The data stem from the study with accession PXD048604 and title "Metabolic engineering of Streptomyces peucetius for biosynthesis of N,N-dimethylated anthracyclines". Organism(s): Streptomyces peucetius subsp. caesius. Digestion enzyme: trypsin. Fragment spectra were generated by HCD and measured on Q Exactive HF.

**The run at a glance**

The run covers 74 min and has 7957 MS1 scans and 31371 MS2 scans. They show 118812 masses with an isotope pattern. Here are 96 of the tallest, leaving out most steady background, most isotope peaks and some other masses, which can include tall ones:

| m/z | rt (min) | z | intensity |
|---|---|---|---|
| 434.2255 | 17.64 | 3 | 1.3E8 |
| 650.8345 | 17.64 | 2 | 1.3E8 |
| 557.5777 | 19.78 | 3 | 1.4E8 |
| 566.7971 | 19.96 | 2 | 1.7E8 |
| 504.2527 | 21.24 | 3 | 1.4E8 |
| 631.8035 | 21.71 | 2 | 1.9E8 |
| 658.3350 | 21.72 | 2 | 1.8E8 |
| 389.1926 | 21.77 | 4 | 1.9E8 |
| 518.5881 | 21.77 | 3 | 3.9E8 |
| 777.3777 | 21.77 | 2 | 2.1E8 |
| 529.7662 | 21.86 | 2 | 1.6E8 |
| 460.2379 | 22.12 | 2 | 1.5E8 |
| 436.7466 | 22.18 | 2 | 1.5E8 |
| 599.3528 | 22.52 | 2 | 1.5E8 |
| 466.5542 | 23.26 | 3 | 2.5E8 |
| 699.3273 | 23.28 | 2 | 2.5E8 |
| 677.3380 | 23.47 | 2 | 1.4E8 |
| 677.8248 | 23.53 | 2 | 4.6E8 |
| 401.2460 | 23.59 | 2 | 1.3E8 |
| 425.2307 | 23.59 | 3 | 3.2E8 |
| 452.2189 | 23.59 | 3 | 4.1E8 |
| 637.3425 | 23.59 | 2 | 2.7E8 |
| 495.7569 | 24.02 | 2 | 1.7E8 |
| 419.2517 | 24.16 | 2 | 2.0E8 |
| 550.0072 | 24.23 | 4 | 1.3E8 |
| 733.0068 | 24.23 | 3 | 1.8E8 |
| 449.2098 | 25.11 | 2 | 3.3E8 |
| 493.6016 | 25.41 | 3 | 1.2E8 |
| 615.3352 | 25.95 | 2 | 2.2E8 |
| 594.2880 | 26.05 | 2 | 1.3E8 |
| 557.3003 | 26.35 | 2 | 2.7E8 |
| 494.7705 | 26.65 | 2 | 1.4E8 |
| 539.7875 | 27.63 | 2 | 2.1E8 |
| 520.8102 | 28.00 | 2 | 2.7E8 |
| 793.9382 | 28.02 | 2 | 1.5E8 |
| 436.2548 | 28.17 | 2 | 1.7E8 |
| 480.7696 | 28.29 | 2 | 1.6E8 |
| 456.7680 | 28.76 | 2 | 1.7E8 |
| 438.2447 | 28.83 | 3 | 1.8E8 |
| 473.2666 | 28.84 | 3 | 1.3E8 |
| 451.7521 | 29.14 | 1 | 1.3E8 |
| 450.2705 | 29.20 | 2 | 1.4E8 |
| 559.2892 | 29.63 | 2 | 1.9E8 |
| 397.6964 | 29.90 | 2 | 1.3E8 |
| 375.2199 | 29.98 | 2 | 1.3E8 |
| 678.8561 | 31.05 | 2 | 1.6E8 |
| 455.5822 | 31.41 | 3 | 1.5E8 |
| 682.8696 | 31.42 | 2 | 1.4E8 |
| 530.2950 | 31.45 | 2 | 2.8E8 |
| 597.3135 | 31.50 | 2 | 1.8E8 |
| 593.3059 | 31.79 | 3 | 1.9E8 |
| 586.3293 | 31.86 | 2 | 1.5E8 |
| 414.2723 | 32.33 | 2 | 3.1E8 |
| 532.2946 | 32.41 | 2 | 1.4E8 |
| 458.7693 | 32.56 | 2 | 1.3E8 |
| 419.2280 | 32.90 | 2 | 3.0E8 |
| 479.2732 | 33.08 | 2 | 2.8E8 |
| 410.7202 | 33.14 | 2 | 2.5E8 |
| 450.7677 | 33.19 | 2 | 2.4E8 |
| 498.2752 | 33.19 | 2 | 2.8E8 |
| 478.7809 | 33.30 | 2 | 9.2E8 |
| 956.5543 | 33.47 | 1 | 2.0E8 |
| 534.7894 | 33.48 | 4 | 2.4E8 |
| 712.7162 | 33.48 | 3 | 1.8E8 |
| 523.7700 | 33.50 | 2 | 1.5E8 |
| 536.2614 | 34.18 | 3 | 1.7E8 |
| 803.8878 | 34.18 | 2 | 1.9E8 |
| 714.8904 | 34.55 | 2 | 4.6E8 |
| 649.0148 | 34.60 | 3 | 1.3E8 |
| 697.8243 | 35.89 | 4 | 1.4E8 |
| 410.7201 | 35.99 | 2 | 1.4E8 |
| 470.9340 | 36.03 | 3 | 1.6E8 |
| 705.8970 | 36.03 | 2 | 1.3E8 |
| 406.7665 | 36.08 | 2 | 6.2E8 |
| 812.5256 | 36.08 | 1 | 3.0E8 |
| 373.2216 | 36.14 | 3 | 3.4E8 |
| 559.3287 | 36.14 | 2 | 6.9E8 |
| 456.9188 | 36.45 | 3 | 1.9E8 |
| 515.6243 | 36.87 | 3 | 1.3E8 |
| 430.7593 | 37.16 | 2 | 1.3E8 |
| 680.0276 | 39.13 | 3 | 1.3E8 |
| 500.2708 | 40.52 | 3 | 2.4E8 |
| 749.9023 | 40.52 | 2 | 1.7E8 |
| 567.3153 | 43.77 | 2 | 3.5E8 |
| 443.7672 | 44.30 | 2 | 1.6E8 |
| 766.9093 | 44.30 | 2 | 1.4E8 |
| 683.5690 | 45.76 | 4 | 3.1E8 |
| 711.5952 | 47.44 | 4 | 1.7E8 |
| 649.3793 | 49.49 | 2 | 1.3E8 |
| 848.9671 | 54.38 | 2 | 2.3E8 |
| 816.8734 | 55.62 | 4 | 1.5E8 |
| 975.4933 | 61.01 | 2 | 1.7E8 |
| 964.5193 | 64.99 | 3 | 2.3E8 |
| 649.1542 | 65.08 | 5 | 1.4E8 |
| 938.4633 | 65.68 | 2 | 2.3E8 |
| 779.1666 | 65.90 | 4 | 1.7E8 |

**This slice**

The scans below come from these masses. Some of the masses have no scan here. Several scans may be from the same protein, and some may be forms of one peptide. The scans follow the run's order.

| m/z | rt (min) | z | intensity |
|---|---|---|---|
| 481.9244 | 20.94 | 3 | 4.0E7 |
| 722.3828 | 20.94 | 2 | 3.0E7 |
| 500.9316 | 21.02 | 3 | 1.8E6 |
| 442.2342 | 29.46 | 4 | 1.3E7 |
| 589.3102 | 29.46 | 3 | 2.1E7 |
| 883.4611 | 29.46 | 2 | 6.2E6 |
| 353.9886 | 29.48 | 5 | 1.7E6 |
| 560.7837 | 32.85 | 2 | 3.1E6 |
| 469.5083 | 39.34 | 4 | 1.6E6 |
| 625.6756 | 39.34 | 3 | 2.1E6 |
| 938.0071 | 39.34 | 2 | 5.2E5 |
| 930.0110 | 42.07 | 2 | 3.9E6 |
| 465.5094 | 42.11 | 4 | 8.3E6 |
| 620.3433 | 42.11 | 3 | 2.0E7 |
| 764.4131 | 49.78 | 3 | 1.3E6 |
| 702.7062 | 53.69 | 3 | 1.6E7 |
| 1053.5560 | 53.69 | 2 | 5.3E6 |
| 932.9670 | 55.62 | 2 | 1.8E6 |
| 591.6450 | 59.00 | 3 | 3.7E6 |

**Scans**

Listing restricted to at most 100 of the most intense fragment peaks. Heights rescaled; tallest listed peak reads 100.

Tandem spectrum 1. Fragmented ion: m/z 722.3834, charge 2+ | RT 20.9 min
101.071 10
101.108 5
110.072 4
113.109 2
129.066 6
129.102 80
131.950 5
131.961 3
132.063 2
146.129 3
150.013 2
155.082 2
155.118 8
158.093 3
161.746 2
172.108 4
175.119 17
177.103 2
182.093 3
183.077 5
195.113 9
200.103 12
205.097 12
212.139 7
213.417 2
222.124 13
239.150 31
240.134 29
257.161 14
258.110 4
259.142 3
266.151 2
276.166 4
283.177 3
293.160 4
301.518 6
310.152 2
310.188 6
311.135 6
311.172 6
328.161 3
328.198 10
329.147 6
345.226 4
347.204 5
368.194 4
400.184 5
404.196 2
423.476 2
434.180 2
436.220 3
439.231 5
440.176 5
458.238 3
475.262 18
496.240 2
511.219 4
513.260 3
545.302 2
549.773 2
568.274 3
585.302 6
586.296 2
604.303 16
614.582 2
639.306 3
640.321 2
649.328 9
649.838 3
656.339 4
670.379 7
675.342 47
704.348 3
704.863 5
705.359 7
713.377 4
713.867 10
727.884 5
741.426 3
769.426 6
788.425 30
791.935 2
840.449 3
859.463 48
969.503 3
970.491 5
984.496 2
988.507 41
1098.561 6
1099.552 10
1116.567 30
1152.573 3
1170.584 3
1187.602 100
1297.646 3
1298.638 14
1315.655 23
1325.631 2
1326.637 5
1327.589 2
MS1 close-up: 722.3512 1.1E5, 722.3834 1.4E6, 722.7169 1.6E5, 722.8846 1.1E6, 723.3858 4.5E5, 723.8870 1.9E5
Best match: KQAQEAIAEQATR (99%)
Ions assigned: [(101.071, "imm Q"), (101.108, "a1"), (158.093, "y1-NH3"), (172.108, "internal QA-CO"), (175.119, "y1"), (200.103, "internal QA"), (239.150, "b2-H2O"), (240.134, "b2-NH3"), (257.161, "b2"), (258.110, "internal QE"), (259.142, "y2-NH3"), (276.166, "y2"), (310.188, "b3-H2O"), (311.135, "internal AQE-H2O"), (311.172, "b3-NH3"), (328.161, "internal QAQ"), (328.198, "b3"), (329.147, "internal AQE"), (347.204, "y3"), (400.184, "internal AQEA"), (439.231, "b4-NH3"), (458.238, "y4-NH3"), (475.262, "y4"), (568.274, "b5-NH3"), (585.302, "b5"), (586.296, "y5-H2O"), (604.303, "y5"), (639.306, "b6-NH3"), (649.328, "y12-H2O++"), (656.339, "b6"), (675.342, "y6"), (713.377, "parent-H2O++"), (713.867, "parent-NH3++"), (741.426, "a7"), (769.426, "b7"), (788.425, "y7"), (840.449, "b8"), (859.463, "y8"), (969.503, "b9"), (970.491, "y9-H2O"), (988.507, "y9"), (1098.561, "y10-H2O"), (1116.567, "y10"), (1170.584, "y11-NH3"), (1187.602, "y11"), (1297.646, "y12-H2O"), (1298.638, "y12-NH3"), (1315.655, "y12")]

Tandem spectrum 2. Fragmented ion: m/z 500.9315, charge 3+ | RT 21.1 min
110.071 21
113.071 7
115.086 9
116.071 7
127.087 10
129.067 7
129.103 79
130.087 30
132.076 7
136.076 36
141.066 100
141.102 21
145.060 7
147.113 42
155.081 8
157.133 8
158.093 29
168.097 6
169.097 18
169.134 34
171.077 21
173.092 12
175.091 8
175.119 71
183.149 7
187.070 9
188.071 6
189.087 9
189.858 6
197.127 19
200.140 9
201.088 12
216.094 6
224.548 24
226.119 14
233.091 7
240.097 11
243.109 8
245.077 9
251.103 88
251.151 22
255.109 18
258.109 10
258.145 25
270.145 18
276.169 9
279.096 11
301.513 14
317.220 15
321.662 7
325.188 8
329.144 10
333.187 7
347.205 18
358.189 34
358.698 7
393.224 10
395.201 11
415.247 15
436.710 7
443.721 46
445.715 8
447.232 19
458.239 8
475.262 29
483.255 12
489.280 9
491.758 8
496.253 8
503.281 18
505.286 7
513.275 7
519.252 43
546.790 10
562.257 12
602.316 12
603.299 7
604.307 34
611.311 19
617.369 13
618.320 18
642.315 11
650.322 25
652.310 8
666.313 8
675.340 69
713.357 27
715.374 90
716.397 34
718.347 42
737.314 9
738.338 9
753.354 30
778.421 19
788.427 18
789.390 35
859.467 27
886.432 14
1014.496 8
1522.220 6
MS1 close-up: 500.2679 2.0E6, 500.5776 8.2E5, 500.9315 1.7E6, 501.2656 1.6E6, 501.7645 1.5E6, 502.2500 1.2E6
Best match: [Carbamidomethyl]-KQAQEAIAEQATR (35%) / K[Carbamidomethyl]QAQEAIAEQATR (15%)
The doubt is over which residue is modified.
Ions assigned (best match): [(158.093, "y1-NH3"), (175.119, "y1"), (276.169, "y2"), (321.662, "b5++"), (347.205, "y3"), (458.239, "y4-NH3"), (475.262, "y4"), (496.253, "b4-NH3"), (513.275, "b4"), (604.307, "y5"), (642.315, "b5"), (675.340, "y6"), (713.357, "b6"), (788.427, "y7"), (859.467, "y8")]

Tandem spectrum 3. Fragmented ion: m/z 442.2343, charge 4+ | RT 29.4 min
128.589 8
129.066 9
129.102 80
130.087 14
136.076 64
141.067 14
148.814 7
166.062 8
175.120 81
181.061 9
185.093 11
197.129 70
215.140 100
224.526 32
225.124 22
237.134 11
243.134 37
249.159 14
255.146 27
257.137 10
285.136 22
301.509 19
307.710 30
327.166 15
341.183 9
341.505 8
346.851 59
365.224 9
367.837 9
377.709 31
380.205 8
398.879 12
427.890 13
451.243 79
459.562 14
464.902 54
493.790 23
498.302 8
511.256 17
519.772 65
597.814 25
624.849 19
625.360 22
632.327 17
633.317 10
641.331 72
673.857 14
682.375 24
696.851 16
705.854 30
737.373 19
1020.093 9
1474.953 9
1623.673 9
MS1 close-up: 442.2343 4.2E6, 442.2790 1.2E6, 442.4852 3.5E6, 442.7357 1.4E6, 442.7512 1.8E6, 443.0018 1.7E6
Best match: ELLESGVHFGHQTRR (99%)
Ions assigned: [(175.120, "y1"), (215.140, "a2"), (225.124, "b2-H2O"), (237.134, "internal VH"), (243.134, "b2"), (285.136, "internal HF"), (346.851, "y8+++"), (377.709, "y6++"), (398.879, "y10+++"), (427.890, "y11+++"), (451.243, "y7++"), (511.256, "y8-NH3++"), (519.772, "y8++"), (597.814, "y10++"), (632.327, "y11-H2O++"), (641.331, "y11++"), (696.851, "y12-H2O++"), (705.854, "y12++"), (737.373, "y6-NH3")]

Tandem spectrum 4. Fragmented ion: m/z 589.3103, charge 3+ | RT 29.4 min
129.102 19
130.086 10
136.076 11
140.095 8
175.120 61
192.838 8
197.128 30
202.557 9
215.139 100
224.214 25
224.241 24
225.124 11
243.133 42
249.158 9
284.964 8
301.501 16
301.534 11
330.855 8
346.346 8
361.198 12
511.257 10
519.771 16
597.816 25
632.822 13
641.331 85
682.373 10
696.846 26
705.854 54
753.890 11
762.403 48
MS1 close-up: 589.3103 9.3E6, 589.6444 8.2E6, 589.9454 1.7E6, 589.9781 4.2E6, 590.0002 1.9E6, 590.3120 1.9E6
The same neutral mass as scan 3, at another charge and at about the same time. Recurring here: scan 3's b2, y1, y8++, y10++, y11++ and y12++.
Best match: ELLESGVHFGHQTRR (90%)
Ions assigned: [(175.120, "y1"), (215.139, "a2"), (225.124, "b2-H2O"), (243.133, "b2"), (511.257, "y8-NH3++"), (519.771, "y8++"), (597.816, "y10++"), (632.822, "y11-NH3++"), (641.331, "y11++"), (696.846, "y12-H2O++"), (705.854, "y12++"), (753.890, "y13-NH3++"), (762.403, "y13++")]

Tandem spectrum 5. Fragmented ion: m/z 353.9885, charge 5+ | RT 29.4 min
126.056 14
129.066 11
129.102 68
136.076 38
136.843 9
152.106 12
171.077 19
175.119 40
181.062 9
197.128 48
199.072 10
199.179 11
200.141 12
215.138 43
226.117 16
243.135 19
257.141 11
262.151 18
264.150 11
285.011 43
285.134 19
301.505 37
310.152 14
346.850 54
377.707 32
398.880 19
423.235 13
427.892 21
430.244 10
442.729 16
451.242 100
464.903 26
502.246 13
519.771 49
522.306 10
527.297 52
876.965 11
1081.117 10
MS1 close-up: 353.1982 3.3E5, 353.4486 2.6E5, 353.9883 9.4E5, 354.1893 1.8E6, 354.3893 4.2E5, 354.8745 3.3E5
Same neutral mass as scan 3, in a different charge state and at about the same time. Shared peaks include that scan's b2, y1, y6++, y7++, y8++, y8+++, y10+++ and y11+++.
Best match: ELLESGVHFGHQTRR (99%)
Ions assigned: [(175.119, "y1"), (215.138, "a2"), (243.135, "b2"), (257.141, "internal HF-CO"), (285.134, "internal HF"), (346.850, "y8+++"), (377.707, "y6++"), (398.880, "y10+++"), (427.892, "y11+++"), (442.729, "y7-NH3++"), (451.242, "y7++"), (519.771, "y8++")]

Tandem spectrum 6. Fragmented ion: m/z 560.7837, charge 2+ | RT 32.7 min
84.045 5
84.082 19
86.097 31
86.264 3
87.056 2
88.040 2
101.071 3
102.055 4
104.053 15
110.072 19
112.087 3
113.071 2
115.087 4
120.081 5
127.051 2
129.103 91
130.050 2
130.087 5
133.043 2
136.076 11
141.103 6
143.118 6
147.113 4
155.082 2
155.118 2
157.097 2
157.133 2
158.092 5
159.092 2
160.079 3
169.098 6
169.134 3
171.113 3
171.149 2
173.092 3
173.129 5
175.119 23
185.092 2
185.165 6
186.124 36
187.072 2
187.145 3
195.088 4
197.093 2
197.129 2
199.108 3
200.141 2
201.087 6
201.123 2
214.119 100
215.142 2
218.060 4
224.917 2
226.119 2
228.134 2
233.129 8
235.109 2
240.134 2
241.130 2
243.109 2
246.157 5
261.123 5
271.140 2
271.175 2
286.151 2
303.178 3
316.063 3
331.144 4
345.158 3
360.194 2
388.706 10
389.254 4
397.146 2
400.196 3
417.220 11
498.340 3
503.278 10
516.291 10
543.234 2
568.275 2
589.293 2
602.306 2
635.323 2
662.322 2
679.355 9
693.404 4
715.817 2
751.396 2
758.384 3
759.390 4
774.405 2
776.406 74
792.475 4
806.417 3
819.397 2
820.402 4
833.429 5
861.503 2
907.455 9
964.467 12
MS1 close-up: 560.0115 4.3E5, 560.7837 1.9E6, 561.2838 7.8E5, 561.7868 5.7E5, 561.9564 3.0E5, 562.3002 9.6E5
Best match: [Carbamidomethyl]-VGMPYVNQR (85%)
Ions assigned: [(84.045, "imm Q-NH3"), (87.056, "imm N"), (101.071, "imm Q"), (104.053, "imm M"), (112.087, "imm R-NH3"), (129.103, "a1"), (136.076, "imm Y"), (157.097, "b1"), (158.092, "y1-NH3"), (175.119, "y1"), (186.124, "a2"), (214.119, "b2"), (233.129, "internal PY-CO"), (243.109, "internal NQ"), (261.123, "internal PY"), (286.151, "y2-NH3"), (303.178, "y2"), (345.158, "b3"), (360.194, "internal PYV"), (388.706, "y6++"), (400.196, "y3-NH3"), (417.220, "y3"), (516.291, "y4"), (662.322, "y5-NH3"), (679.355, "y5"), (776.406, "y6"), (907.455, "y7"), (964.467, "y8")]

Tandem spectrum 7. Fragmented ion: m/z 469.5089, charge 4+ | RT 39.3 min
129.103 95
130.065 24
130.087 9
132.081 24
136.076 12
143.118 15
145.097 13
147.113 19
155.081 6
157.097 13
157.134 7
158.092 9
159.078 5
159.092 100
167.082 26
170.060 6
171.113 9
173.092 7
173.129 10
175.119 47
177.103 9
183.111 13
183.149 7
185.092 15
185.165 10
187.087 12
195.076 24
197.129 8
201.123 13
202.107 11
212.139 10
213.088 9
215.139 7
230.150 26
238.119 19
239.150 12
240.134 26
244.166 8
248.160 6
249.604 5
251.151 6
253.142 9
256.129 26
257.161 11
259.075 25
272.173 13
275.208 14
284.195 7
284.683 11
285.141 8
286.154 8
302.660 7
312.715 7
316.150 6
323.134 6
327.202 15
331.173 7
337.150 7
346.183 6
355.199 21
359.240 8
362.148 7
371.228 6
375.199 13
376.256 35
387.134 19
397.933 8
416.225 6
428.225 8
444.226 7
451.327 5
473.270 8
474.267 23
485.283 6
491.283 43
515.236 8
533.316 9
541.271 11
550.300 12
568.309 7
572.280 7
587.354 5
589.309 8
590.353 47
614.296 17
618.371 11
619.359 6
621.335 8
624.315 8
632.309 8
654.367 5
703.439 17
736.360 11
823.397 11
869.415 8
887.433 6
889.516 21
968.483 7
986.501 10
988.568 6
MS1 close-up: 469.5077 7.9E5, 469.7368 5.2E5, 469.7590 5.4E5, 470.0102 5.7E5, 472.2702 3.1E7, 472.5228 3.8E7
Best match: EM[Oxidation]QKVPSAVWIVDTKK (99%)
Ions assigned: [(129.103, "y1-H2O"), (130.087, "y1-NH3"), (147.113, "y1"), (159.092, "imm W"), (213.088, "b2-CH4SO"), (238.119, "internal PSA-H2O"), (256.129, "internal PSA"), (259.075, "b2-H2O"), (275.208, "y2"), (316.150, "internal VDT"), (355.199, "internal VPSA"), (376.256, "y3"), (387.134, "b3-H2O"), (444.226, "internal SAVW"), (473.270, "y4-H2O"), (491.283, "y4"), (568.309, "b5-CH4SO"), (590.353, "y5"), (614.296, "b5-H2O"), (632.309, "b5"), (654.367, "internal PSAVWI"), (703.439, "y6"), (869.415, "b8-H2O"), (887.433, "b8"), (889.516, "y7"), (968.483, "b9-H2O"), (986.501, "b9")]

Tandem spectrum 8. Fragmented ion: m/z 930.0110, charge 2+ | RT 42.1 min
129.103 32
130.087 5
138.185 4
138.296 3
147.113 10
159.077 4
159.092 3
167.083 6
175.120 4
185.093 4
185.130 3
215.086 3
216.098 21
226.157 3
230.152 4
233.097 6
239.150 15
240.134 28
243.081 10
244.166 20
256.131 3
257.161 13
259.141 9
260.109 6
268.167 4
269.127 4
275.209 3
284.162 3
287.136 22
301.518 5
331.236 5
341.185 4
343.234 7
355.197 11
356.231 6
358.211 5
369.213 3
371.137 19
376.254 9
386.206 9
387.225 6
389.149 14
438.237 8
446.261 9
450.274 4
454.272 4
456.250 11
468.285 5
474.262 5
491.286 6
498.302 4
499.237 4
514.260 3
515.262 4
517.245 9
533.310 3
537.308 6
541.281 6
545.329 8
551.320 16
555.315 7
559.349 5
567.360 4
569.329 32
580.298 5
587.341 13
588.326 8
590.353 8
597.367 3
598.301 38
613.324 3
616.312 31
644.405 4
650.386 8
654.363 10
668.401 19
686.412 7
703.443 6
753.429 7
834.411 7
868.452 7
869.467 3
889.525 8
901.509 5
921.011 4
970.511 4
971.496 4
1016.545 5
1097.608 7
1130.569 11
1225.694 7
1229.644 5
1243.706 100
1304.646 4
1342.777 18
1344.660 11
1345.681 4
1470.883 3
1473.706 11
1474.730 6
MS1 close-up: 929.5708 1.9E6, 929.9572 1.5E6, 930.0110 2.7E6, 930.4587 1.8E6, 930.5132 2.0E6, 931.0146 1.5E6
Against scan 7, the neutral mass is about 16.00 Da lighter. Recurring here: that scan's y1, y2, y3, y4, y5, y6 and y7. Shifted by that mass: scan 7's b5 to 616.312, b9 to 970.511.
Best match: EMQKVPSAVWIVDTKK (99%)
Ions assigned: [(129.103, "y1-H2O"), (130.087, "y1-NH3"), (147.113, "y1"), (159.092, "imm W"), (233.097, "a2"), (243.081, "b2-H2O"), (256.131, "internal PSA"), (275.209, "y2"), (284.162, "internal VPS"), (355.197, "internal VPSA"), (356.231, "internal QKV"), (371.137, "b3-H2O"), (376.254, "y3"), (389.149, "b3"), (474.262, "y4-NH3"), (491.286, "y4"), (499.237, "b4-H2O"), (517.245, "b4"), (541.281, "internal PSAVW"), (590.353, "y5"), (598.301, "b5-H2O"), (616.312, "b5"), (654.363, "internal PSAVWI"), (686.412, "y6-NH3"), (703.443, "y6"), (889.525, "y7"), (921.011, "parent-H2O++"), (970.511, "b9"), (1225.694, "y11-H2O"), (1243.706, "y11"), (1342.777, "y12"), (1470.883, "y13")]
Another precursor seems to contribute: TGGAVEDVNDEQVVDAIK, 2+, precursor 929.96. Ions: b2 159.077, b3 216.098, b4 287.136, y3 331.236, b5 386.206, y4 446.261, y5 545.329, y10 1130.569, y11 1229.644, y12 1344.660, y13 1473.706

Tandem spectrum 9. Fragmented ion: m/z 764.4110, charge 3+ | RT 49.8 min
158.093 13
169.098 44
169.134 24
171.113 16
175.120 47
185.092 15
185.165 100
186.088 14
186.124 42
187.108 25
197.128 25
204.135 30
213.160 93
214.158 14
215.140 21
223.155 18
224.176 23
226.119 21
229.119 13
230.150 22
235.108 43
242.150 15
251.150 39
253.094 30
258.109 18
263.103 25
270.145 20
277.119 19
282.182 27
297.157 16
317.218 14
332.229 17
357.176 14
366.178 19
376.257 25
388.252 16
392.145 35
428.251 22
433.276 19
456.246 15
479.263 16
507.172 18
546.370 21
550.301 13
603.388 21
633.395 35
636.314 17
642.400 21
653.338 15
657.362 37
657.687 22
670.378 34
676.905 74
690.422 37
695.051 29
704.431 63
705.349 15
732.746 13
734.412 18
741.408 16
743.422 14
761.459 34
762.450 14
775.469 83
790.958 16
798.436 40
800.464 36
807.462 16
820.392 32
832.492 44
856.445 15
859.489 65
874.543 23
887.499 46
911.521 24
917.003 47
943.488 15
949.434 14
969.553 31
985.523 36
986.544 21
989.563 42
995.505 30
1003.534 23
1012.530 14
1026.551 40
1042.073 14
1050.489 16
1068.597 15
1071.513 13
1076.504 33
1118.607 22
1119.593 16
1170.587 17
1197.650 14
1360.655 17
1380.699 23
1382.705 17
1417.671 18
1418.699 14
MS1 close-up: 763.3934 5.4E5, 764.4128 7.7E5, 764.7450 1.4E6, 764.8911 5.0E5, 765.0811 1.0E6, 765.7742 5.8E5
Best match: [Carbamidomethyl]-LKELEQIDFEDVAASGLTKK (75%) / LK[Carbamidomethyl]ELEQIDFEDVAASGLTKK (10%)
The doubt is over which residue is modified.
Ions assigned (best match): [(171.113, "b1"), (242.150, "internal VAA"), (282.182, "b2-NH3"), (357.176, "internal QID"), (376.257, "y3"), (392.145, "internal DFE"), (428.251, "b3"), (507.172, "internal DFED"), (633.395, "y6"), (670.378, "b5"), (704.431, "y7"), (775.469, "y8"), (798.436, "b6"), (874.543, "y9"), (911.521, "b7"), (989.563, "y10"), (1026.551, "b8"), (1118.607, "y11"), (1380.699, "y13")]

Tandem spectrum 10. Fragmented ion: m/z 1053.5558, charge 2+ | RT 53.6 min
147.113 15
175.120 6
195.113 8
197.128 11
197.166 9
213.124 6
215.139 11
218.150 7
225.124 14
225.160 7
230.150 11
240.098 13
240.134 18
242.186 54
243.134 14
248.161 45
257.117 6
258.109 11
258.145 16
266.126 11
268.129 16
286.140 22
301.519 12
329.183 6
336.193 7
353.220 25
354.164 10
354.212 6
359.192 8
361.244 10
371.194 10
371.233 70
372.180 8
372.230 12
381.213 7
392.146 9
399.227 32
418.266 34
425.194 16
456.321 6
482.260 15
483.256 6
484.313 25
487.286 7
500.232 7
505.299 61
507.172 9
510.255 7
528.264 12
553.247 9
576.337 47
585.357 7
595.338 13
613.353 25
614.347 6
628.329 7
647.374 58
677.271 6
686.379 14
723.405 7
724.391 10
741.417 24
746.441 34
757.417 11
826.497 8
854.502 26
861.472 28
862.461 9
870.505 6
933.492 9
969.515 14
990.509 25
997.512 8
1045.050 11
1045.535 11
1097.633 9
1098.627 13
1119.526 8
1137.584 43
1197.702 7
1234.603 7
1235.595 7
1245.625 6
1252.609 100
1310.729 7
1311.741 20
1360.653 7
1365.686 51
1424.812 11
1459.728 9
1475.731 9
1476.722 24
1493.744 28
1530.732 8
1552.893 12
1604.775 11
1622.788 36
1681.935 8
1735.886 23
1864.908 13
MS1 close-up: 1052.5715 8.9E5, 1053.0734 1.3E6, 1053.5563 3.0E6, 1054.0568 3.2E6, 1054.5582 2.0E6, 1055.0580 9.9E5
Best match: LKELEQIDFEDVAASGLTK (99%)
Ions assigned: [(147.113, "y1"), (197.128, "internal LT-H2O"), (215.139, "internal LT"), (225.124, "internal EL-H2O"), (225.160, "b2-NH3"), (230.150, "y2-H2O"), (240.098, "internal EQ-H2O"), (240.134, "internal KE-H2O"), (242.186, "b2"), (243.134, "internal EL"), (248.161, "y2"), (258.109, "internal EQ"), (258.145, "internal KE"), (286.140, "internal DVA"), (329.183, "internal VAAS"), (353.220, "b3-H2O"), (354.164, "internal ELE-H2O"), (359.192, "internal SGLT"), (361.244, "y3"), (371.194, "internal LEQ"), (371.233, "b3"), (372.180, "internal ELE"), (392.146, "internal DFE"), (418.266, "y4"), (456.321, "a4"), (484.313, "b4"), (487.286, "y5-H2O"), (500.232, "internal ELEQ"), (505.299, "y5"), (507.172, "internal DFED"), (576.337, "y6"), (585.357, "a5"), (595.338, "b5-H2O"), (613.353, "b5"), (647.374, "y7"), (723.405, "b6-H2O"), (724.391, "b6-NH3"), (741.417, "b6"), (746.441, "y8"), (854.502, "b7"), (861.472, "y9"), (969.515, "b8"), (990.509, "y10"), (1045.050, "parent-NH3++"), (1137.584, "y11"), (1234.603, "y12-H2O"), (1235.595, "y12-NH3"), (1245.625, "b10"), (1252.609, "y12"), (1360.653, "b11"), (1365.686, "y13"), (1459.728, "b12"), (1475.731, "y14-H2O"), (1476.722, "y14-NH3"), (1493.744, "y14"), (1604.775, "y15-H2O"), (1622.788, "y15"), (1735.886, "y16"), (1864.908, "y17")]
Another precursor seems to contribute: TWHQQLNVNLIAPAELTR, 2+, precursor 1052.57. Ions: y1 175.120, b3 425.194, y6 686.379, y7 757.417, y8 870.505, y10 1097.633

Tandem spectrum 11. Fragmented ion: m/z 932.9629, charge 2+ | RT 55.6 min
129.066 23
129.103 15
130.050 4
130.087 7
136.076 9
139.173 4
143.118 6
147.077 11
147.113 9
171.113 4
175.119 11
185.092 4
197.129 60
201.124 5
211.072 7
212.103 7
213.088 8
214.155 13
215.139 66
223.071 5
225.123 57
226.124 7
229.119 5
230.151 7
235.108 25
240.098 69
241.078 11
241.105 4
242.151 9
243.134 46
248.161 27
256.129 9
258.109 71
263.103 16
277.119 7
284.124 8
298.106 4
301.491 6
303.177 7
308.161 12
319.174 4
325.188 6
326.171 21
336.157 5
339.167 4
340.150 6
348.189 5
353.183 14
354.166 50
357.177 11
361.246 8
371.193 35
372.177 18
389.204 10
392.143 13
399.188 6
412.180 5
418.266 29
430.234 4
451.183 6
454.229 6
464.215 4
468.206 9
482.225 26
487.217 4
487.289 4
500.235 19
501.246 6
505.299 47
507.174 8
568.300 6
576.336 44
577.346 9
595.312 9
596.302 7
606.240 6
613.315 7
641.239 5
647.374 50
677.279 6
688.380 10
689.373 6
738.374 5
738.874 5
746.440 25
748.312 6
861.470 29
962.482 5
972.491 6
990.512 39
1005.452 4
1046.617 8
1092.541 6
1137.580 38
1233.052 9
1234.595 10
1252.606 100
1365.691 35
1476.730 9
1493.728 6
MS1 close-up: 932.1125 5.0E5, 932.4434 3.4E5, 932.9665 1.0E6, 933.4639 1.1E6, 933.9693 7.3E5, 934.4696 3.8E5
Against scan 10, the neutral mass is about 241.19 Da lighter. Recurring here: that scan's y6, y7, y8, y9, y10, y11, y12 and y13. Moved by the same mass: scan 10's b4 to 243.134 (b2 here), b5 to 372.177 (b3 here), b6 to 500.235 (b4 here), b7 to 613.315 (b5 here).
Best match: ELEQIDFEDVAASGLTK (99%)
Ions assigned: [(129.103, "y1-H2O"), (130.087, "y1-NH3"), (143.118, "internal VA-CO"), (147.113, "y1"), (171.113, "internal VA"), (201.124, "internal ID-CO"), (214.155, "internal QI-CO"), (215.139, "a2"), (225.123, "b2-H2O"), (229.119, "internal ID"), (230.151, "y2-H2O"), (235.108, "internal DF-CO"), (240.098, "internal EQ-H2O"), (242.151, "internal QI"), (243.134, "b2"), (248.161, "y2"), (258.109, "internal EQ"), (263.103, "internal DF"), (277.119, "internal FE"), (353.183, "internal LEQ-H2O"), (354.166, "b3-H2O"), (357.177, "internal QID"), (361.246, "y3"), (371.193, "internal LEQ"), (372.177, "b3"), (392.143, "internal DFE"), (418.266, "y4"), (482.225, "b4-H2O"), (487.289, "y5-H2O"), (500.235, "b4"), (505.299, "y5"), (507.174, "internal DFED"), (576.336, "y6"), (595.312, "b5-H2O"), (613.315, "b5"), (647.374, "y7"), (738.374, "y14-H2O++"), (738.874, "y14-H2O++ M+1"), (746.440, "y8"), (861.470, "y9"), (972.491, "y10-H2O"), (990.512, "y10"), (1137.580, "y11"), (1234.595, "y12-H2O"), (1252.606, "y12"), (1365.691, "y13"), (1476.730, "y14-NH3")]

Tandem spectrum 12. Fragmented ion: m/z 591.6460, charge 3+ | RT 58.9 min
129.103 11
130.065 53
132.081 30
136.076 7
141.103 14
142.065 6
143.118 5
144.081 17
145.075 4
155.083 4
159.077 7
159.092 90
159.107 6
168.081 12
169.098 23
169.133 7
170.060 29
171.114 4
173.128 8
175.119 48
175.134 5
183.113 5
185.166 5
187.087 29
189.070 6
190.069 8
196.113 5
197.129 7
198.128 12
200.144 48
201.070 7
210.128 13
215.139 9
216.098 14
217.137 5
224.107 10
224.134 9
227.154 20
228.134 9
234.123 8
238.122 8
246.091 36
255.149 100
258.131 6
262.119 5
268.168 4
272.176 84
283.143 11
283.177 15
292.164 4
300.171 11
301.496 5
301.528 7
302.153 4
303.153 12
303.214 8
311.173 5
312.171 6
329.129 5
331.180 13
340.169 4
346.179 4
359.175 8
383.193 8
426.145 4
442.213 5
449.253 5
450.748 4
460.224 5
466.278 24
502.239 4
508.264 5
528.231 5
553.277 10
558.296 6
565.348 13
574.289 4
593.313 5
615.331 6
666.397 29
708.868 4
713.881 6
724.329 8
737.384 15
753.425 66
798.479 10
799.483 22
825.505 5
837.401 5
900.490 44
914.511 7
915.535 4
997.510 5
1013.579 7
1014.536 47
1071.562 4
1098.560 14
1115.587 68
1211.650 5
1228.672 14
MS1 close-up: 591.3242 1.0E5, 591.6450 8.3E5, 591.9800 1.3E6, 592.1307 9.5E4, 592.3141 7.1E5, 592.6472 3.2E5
Best match: WLGGMLTNFSTVYKR (99%)
Ions assigned: [(136.076, "imm Y"), (143.118, "internal LG-CO"), (159.092, "imm W"), (171.114, "internal LG"), (175.119, "y1"), (189.070, "internal GM"), (197.129, "internal LT-H2O"), (215.139, "internal LT"), (216.098, "internal TN"), (228.134, "internal LGG"), (234.123, "internal NF-CO"), (246.091, "internal GGM"), (262.119, "internal NF"), (272.176, "a2"), (283.177, "y4++"), (292.164, "internal YK"), (300.171, "b2"), (302.153, "internal GML"), (303.214, "y2"), (346.179, "internal MLT"), (359.175, "internal LGGM"), (449.253, "y3-NH3"), (450.748, "y7++"), (460.224, "internal MLTN"), (466.278, "y3"), (558.296, "y9++"), (565.348, "y4"), (666.397, "y5"), (708.868, "y12++"), (737.384, "y13++"), (753.425, "y6"), (900.490, "y7"), (997.510, "y8-NH3"), (1014.536, "y8"), (1098.560, "y9-NH3"), (1115.587, "y9"), (1211.650, "y10-NH3"), (1228.672, "y10")]

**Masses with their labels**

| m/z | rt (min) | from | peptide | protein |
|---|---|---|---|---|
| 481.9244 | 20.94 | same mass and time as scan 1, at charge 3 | KQAQEAIAEQATR | rpsB |
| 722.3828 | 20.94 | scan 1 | KQAQEAIAEQATR | rpsB |
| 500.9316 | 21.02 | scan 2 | [Carbamidomethyl]-KQAQEAIAEQATR (only a guess) | rpsB, if the peptide is right |
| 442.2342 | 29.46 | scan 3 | ELLESGVHFGHQTRR | rpsB |
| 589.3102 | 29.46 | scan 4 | ELLESGVHFGHQTRR | rpsB |
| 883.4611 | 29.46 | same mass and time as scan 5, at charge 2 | ELLESGVHFGHQTRR | rpsB |
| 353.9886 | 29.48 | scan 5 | ELLESGVHFGHQTRR | rpsB |
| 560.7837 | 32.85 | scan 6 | [Carbamidomethyl]-VGMPYVNQR | rpsB |
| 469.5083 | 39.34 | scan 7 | EM[Oxidation]QKVPSAVWIVDTKK | rpsB |
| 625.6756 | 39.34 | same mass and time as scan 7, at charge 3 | EM[Oxidation]QKVPSAVWIVDTKK | rpsB |
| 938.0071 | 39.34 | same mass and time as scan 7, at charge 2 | EM[Oxidation]QKVPSAVWIVDTKK | rpsB |
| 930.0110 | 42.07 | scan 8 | EMQKVPSAVWIVDTKK | rpsB |
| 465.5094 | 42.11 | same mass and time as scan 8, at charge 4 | EMQKVPSAVWIVDTKK | rpsB |
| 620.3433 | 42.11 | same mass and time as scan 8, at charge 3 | EMQKVPSAVWIVDTKK | rpsB |
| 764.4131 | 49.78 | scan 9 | [Carbamidomethyl]-LKELEQIDFEDVAASGLTKK (site uncertain) | rpsB |
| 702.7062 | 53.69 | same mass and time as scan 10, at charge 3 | LKELEQIDFEDVAASGLTK | rpsB |
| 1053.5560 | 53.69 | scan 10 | LKELEQIDFEDVAASGLTK | rpsB |
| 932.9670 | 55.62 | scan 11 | ELEQIDFEDVAASGLTK | rpsB |
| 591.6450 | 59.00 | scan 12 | WLGGMLTNFSTVYKR | rpsB |

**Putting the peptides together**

- Scans 1, 3, 4, 5, 6, 7, 8, 9, 10, 11 and 12: 8 peptides of Small ribosomal subunit protein uS2 (rpsB, A0ABY6ICF2). These scans cover residues 8-22, 74-110, 114-133 and 154-169 of its 300 residues. Scan 2 may belong here too.